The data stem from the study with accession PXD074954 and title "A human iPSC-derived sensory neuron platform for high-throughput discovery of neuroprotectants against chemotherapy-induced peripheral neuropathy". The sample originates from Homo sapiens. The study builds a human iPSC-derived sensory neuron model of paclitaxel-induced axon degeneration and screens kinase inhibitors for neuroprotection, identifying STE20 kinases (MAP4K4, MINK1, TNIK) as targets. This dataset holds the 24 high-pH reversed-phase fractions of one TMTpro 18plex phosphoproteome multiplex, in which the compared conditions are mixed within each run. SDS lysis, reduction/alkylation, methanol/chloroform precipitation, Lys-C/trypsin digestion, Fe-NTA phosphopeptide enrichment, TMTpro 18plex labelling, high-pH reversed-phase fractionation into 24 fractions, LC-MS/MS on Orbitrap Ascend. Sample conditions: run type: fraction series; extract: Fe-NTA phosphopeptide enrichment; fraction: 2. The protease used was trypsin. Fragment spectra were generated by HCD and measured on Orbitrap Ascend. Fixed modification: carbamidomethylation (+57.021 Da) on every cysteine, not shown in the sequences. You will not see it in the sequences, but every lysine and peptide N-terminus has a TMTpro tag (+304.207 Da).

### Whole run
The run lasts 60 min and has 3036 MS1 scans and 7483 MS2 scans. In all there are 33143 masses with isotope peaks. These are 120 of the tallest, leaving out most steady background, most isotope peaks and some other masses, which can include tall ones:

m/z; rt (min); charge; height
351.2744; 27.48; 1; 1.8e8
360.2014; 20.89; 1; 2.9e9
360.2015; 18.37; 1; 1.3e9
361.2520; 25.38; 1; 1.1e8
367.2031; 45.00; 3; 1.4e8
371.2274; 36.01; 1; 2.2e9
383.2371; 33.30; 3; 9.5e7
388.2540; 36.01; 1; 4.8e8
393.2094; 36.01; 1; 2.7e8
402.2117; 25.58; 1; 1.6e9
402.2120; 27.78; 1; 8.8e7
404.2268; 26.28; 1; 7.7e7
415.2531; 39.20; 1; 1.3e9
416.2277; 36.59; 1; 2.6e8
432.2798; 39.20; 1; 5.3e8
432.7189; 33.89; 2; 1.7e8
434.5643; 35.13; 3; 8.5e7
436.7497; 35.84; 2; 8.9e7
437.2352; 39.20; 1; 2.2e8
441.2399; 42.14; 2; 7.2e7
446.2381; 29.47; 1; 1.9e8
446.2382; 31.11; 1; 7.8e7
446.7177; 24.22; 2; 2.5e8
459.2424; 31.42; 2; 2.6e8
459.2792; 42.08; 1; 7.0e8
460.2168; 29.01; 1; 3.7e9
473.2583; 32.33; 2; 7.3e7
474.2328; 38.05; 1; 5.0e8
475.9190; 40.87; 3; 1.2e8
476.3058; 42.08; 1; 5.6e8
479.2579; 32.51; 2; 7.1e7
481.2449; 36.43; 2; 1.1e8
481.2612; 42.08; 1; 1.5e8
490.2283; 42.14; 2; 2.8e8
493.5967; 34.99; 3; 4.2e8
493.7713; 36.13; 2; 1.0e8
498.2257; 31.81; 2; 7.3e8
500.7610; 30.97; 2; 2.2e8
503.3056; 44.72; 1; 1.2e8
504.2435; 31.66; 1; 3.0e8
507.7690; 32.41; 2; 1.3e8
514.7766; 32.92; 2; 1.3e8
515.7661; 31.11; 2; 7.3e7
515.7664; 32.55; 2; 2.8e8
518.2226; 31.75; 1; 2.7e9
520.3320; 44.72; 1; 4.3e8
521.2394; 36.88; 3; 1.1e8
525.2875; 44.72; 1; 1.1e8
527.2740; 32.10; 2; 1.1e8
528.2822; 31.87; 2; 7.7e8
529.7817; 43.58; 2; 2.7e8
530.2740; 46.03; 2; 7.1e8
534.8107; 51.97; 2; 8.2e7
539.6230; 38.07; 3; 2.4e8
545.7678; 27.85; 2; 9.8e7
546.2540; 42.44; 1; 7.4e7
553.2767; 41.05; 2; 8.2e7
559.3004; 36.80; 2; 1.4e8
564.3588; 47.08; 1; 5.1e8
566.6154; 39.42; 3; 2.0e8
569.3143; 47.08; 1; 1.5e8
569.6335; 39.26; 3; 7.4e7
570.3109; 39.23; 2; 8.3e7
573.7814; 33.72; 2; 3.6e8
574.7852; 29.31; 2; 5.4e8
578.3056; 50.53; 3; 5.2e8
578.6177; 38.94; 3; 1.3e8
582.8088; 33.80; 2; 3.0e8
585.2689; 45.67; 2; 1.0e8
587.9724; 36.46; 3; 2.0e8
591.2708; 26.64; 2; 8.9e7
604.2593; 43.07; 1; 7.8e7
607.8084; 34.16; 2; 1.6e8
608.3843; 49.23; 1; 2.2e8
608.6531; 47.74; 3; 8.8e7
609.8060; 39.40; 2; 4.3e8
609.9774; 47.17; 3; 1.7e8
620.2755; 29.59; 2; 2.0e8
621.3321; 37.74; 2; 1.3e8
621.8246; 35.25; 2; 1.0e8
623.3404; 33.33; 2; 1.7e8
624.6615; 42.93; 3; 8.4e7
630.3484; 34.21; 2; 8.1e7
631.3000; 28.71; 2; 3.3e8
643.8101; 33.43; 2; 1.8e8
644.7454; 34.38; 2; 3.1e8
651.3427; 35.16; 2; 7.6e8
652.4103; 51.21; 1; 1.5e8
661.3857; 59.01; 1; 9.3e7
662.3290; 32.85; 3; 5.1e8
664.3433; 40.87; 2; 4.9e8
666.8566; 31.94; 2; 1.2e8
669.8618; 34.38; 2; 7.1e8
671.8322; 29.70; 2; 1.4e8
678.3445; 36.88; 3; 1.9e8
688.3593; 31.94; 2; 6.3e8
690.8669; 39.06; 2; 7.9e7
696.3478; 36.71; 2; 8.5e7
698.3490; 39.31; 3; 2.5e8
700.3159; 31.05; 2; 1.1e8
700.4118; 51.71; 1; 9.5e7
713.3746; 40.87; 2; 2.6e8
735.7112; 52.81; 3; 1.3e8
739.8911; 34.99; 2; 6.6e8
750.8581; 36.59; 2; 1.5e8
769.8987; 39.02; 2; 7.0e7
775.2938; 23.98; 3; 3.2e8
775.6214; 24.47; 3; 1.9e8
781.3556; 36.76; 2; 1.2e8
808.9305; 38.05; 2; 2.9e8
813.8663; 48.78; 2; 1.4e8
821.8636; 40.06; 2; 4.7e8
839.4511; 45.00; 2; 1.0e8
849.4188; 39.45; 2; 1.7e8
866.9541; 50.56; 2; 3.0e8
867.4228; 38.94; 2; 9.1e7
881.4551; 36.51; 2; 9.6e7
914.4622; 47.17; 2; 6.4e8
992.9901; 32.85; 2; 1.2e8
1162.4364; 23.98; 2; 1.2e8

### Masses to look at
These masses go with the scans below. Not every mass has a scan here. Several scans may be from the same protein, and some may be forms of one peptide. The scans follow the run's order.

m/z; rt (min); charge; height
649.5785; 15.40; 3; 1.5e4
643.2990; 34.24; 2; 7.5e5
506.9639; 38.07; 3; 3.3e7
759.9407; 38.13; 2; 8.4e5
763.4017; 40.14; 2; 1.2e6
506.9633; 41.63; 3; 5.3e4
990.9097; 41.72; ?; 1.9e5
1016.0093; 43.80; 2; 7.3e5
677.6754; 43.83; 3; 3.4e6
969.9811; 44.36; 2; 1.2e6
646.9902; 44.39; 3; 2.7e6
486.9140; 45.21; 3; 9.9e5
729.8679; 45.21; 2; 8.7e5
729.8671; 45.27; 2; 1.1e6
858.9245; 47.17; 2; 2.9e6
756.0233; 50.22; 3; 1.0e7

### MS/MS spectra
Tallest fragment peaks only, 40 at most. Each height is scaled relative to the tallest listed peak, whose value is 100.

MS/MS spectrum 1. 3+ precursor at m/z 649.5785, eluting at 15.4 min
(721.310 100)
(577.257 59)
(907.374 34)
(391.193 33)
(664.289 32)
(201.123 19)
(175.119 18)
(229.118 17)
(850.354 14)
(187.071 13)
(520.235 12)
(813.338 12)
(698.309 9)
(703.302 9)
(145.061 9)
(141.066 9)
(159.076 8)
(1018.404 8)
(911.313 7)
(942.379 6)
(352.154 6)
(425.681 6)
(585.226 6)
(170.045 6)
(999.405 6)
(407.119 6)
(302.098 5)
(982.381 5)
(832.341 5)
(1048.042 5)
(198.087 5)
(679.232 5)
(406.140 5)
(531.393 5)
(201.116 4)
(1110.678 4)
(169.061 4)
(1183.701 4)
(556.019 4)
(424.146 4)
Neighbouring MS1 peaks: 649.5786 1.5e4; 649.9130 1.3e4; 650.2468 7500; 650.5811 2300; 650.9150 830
Assignments: nothing assigned
Match: no reliable match

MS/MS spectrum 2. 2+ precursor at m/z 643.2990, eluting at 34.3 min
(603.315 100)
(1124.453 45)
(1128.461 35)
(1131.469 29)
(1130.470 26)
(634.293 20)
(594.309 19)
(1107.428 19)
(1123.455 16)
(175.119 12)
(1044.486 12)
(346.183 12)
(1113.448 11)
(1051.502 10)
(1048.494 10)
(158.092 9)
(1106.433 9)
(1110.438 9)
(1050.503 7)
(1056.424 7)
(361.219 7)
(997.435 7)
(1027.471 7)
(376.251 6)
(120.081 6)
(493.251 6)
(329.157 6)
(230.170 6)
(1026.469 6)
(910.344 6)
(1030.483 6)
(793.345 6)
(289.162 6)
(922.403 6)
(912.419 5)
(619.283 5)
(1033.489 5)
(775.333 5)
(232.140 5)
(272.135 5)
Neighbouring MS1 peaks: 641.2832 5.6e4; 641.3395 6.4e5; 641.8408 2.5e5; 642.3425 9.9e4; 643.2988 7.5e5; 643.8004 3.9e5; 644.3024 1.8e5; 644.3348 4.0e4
Assignments: 175.119: y1 +R, 232.140: y2 +G, 289.162: y3 +G, 346.183: y4 +G, 493.251: y5 +F, 910.344: y8 +Y(+79.97)SS, 376.251: b1 +A, 619.283: b2 +Y(+79.97), 793.345: b4 +SS, 997.435: b6 +FG, 158.092: y1-NH3, 272.135: y3-NH3, 329.157: y4-NH3, 775.333: b4-H2O, 922.403: b5-H2O, 594.309: precursor-H3PO4++, 634.293: precursor-H2O++, 120.081: imm(F)
Match: AY(+79.97)SSFGGGR, probability 0.99

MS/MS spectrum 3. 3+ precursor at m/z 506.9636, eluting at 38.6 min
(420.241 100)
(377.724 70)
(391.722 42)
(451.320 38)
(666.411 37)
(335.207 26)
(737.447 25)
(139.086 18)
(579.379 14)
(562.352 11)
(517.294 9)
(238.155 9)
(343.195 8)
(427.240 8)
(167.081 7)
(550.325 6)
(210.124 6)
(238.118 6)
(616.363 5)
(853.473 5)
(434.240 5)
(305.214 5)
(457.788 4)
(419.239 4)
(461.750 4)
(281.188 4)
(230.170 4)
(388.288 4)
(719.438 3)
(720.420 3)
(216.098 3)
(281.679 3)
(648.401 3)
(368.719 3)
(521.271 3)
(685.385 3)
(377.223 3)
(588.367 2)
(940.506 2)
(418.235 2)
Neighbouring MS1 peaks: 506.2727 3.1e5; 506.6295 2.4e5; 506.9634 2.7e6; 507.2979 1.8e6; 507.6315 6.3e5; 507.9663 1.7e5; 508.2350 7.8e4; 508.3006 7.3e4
Assignments: 451.320: y1 +K, 579.379: y2 +Q, 666.411: y3 +S, 853.473: b5, 940.506: b6 +S, 562.352: y2-NH3, 281.679: y2-NH3++, 648.401: y3-H2O, 305.214: cleaved tag
Match: SVTFNSQK, probability 0.90

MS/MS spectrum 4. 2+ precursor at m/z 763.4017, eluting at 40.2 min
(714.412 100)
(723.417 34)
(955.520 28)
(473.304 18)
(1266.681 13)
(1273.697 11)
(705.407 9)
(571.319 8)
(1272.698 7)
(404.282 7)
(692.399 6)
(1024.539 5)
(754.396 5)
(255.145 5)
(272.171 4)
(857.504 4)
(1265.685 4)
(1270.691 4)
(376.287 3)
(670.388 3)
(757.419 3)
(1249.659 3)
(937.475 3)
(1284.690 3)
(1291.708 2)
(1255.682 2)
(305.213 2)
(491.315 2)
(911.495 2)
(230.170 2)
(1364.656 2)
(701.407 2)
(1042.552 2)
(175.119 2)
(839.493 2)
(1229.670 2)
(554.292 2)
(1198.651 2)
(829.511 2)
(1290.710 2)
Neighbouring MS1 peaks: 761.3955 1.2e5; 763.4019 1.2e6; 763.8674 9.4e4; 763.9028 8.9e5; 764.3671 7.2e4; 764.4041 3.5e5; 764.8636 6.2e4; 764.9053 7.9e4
Assignments: 175.119: y1 +R, 272.171: y2 +P, 571.319: y5 +PTT, 670.388: y6 +V, 757.419: y7 +S, 955.520: y9 +PT, 404.282: b1 +V, 255.145: y2-NH3, 554.292: y5-NH3, 1024.539: y10-H3PO4, 473.304: b2-H3PO4, 857.504: b6-H3PO4, 937.475: b6-H2O, 376.287: a1, 714.412: precursor-H3PO4++, 754.396: precursor-H2O++, 305.213: cleaved tag
Match: VS(+79.97)PTSVPTTPR, probability 0.98

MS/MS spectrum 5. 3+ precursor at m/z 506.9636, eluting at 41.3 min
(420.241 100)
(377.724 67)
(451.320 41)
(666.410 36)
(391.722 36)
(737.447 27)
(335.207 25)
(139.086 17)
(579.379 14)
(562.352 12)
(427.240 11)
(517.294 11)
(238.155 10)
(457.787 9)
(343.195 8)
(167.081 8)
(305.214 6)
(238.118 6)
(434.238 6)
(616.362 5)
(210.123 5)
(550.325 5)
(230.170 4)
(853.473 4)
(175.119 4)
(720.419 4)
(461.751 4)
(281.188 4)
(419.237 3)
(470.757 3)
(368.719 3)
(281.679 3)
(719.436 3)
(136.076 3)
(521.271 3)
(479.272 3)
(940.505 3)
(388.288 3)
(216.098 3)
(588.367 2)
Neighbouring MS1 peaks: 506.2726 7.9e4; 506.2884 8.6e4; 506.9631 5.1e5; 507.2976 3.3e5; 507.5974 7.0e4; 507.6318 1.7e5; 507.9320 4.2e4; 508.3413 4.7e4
The same precursor as scan 3, but 3 min later. The peaks in common include that scan's b5, b6, y1, y2 and y3.
Assignments: 451.320: y1 +K, 579.379: y2 +Q, 666.410: y3 +S, 853.473: b5, 940.505: b6 +S, 562.352: y2-NH3, 281.679: y2-NH3++, 305.214: cleaved tag
Match: SVTFNSQK, probability 0.90

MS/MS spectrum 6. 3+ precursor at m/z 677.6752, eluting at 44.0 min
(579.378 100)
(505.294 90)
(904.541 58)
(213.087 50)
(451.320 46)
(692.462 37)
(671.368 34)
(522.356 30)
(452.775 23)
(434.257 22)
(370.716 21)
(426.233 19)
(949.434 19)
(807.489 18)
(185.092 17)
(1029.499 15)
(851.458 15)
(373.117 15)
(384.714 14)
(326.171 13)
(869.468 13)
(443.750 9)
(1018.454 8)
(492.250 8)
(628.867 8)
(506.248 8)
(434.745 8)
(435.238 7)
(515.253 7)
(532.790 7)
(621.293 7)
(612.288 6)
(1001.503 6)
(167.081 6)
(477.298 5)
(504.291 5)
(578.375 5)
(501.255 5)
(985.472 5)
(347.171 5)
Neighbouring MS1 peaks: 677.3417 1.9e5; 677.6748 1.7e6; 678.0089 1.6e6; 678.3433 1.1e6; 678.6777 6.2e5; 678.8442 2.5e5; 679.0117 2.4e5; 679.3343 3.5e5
Assignments: 451.320: y1 +K, 522.356: y2 +A, 579.378: y3 +G, 692.462: y4 +L, 807.489: y5 +D, 904.541: y6 +P, 452.775: y6++, 532.790: y7++ +C, 434.257: b1 +E, 505.294: b2 +A, 671.368: b4-H3PO4, 869.468: b6-H3PO4, 949.434: b6-H2O, 1029.499: b7-H3PO4, 477.298: a2, 185.092: internal PD-CO, 213.087: internal PD, 326.171: internal PDL, 373.117: internal CPD
Match: EAPS(+79.97)PTCPDLGAK, probability 0.99

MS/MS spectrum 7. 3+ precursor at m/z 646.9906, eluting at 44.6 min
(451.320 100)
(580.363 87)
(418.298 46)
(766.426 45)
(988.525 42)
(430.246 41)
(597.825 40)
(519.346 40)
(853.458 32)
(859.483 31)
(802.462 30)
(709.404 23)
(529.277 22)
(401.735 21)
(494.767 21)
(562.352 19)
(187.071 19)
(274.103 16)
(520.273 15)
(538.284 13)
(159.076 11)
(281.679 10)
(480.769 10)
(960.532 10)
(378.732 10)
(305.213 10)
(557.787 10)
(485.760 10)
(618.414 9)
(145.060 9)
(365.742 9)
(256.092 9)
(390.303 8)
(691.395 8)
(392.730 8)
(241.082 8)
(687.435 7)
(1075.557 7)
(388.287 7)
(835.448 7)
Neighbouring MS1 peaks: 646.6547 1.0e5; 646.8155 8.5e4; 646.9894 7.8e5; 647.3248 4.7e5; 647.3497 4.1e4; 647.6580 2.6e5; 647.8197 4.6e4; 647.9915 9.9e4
Assignments: 451.320: y1 +K, 580.363: y2 +E, 709.404: y3 +E, 766.426: y4 +G, 853.458: y5 +S, 418.298: b1 +L, 519.346: b2 +T, 618.414: b3 +V, 562.352: y2-H2O, 281.679: y2-H2O++, 691.395: y3-H2O, 835.448: y5-H2O, 687.435: b4-H3PO4, 802.462: b5-H3PO4, 859.483: b6-H3PO4, 988.525: b7-H3PO4, 1075.557: b8-H3PO4, 390.303: a1, 145.060: internal SG, 159.076: internal GE-CO, 187.071: internal GE, 256.092: internal GES-H2O, 274.103: internal GES, 305.213: cleaved tag
Match: LTVS(+79.97)DGESGEEK, probability 0.99

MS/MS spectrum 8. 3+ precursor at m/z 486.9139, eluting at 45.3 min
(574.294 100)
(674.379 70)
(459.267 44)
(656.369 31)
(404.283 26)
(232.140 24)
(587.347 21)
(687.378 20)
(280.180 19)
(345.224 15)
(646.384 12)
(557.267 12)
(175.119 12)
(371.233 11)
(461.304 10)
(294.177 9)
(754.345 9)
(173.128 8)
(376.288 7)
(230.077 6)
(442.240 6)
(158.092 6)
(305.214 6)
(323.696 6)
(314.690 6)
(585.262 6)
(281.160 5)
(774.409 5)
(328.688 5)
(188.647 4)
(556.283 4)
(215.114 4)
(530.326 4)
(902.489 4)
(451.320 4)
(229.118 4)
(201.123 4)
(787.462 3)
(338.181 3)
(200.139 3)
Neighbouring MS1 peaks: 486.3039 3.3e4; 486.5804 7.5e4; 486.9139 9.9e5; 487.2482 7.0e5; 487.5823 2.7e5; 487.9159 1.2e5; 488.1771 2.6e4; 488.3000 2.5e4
Assignments: 175.119: y1 +R, 232.140: y2 +G, 345.224: y3 +L, 459.267: y4 +N, 574.294: y5 +D, 687.378: y6 +L, 774.409: y7 +S, 404.283: b1 +V, 461.304: b2 +G, 158.092: y1-NH3, 215.114: y2-NH3, 442.240: y4-NH3, 556.283: y5-H2O, 557.267: y5-NH3, 530.326: b3-H3PO4, 587.347: b4-H3PO4, 674.379: b5-H3PO4, 754.345: b5-H2O, 787.462: b6-H3PO4, 902.489: b7-H3PO4, 376.288: a1, 173.128: internal SL-CO, 201.123: internal SL, 229.118: internal LD, 230.077: internal DN, 305.214: cleaved tag
Match: VGS(+79.97)GSLDNLGR, probability 0.99

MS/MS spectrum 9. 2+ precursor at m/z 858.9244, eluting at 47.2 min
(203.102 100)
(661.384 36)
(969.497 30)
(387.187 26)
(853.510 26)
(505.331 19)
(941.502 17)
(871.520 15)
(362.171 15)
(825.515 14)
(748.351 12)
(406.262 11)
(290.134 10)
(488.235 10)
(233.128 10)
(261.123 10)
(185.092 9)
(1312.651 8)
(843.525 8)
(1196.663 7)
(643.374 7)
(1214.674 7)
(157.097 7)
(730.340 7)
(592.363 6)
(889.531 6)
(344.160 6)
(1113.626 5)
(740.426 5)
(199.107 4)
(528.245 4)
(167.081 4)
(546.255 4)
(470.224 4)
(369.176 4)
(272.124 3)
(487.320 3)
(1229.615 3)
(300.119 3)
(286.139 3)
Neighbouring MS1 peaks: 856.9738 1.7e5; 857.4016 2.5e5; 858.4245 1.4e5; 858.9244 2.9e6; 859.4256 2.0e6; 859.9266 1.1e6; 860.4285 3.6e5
Assignments: 203.102: y2 +PS, 290.134: y3 +S, 387.187: y4 +P, 488.235: y5 +T, 748.351: y7 +PY, 406.262: b1 +T, 505.331: b2 +V, 592.363: b3 +S, 969.497: b6 +S(+79.97)PI, 1229.615: b8 +PY, 185.092: y2-H2O, 272.124: y3-H2O, 369.176: y4-H2O, 470.224: y5-H2O, 730.340: y7-H2O, 487.320: b2-H2O, 661.384: b4-H3PO4, 871.520: b6-H3PO4, 1312.651: b9-H2O, 941.502: a6, 199.107: internal TP, 233.128: internal PY-CO, 261.123: internal PY, 286.139: internal TPS, 344.160: internal PYT-H2O, 362.171: internal PYT, 546.255: internal PYTPS
Match: TVSS(+79.97)PIPYTPSPS, probability 0.99

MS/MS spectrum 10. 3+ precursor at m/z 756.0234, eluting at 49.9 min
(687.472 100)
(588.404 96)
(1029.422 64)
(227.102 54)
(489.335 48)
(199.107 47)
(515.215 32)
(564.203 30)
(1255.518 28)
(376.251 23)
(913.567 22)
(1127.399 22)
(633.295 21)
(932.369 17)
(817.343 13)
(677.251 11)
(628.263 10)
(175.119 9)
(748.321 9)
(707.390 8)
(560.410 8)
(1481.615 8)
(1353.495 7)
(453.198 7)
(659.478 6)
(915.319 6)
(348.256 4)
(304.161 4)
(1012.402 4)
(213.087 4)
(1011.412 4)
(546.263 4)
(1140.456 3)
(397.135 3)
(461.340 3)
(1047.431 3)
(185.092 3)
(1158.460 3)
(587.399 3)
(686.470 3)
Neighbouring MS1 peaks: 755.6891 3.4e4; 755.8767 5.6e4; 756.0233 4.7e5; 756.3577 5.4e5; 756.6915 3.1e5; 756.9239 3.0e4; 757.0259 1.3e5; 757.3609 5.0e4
Assignments: 175.119: y1 +R, 304.161: y2 +E, 546.263: y4 +NQ, 633.295: y5 +S, 748.321: y6 +D, 915.319: y7 +S(+79.97), 1127.399: y9 +PD, 564.203: y9++, 1353.495: y11 +PE, 677.251: y11++, 376.251: b1 +A, 489.335: b2 +L, 588.404: b3 +V, 687.472: b4 +V, 913.567: b6 +PE, 817.343: y7-H3PO4, 932.369: y8-H3PO4, 1029.422: y9-H3PO4, 515.215: y9-H3PO4++, 1158.460: y10-H3PO4, 1255.518: y11-H3PO4, 628.263: y11-H3PO4++, 1481.615: y13-H3PO4, 348.256: a1, 461.340: a2, 560.410: a3, 659.478: a4, 185.092: internal PD-CO, 199.107: internal PE-CO, 213.087: internal PD, 227.102: internal PE, 453.198: internal PEPE
Match: ALVVPEPEPDS(+79.97)DSNQER, probability 0.99

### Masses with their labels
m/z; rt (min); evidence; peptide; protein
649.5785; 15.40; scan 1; no label; -
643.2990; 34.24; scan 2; AY(+79.97)SSFGGGR; EIF4H
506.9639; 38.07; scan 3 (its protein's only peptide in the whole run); SVTFNSQK; SIGLEC1 (rests on one peptide)
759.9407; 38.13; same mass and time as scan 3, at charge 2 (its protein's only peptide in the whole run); SVTFNSQK; SIGLEC1 (rests on one peptide)
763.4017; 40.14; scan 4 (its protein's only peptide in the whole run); VS(+79.97)PTSVPTTPR; SREBF2 (rests on one peptide)
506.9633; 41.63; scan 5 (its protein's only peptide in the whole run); SVTFNSQK; SIGLEC1 (rests on one peptide)
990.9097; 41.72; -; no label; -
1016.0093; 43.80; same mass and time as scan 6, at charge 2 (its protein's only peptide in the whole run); EAPS(+79.97)PTCPDLGAK; CBX4 (rests on one peptide)
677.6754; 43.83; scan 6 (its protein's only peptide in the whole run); EAPS(+79.97)PTCPDLGAK; CBX4 (rests on one peptide)
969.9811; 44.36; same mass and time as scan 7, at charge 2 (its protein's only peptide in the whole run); LTVS(+79.97)DGESGEEK; ATRX (rests on one peptide)
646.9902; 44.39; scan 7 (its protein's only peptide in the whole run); LTVS(+79.97)DGESGEEK; ATRX (rests on one peptide)
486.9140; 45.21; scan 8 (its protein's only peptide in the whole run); VGS(+79.97)GSLDNLGR; PPFIA1 (rests on one peptide)
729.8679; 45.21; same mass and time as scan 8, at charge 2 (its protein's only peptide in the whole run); VGS(+79.97)GSLDNLGR; PPFIA1 (rests on one peptide)
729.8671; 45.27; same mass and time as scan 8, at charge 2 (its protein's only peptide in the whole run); VGS(+79.97)GSLDNLGR; PPFIA1 (rests on one peptide)
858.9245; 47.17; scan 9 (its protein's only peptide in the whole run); TVSS(+79.97)PIPYTPSPS; CCDC6 (rests on one peptide)
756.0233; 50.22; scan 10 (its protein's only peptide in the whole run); ALVVPEPEPDS(+79.97)DSNQER; RNF20 (rests on one peptide)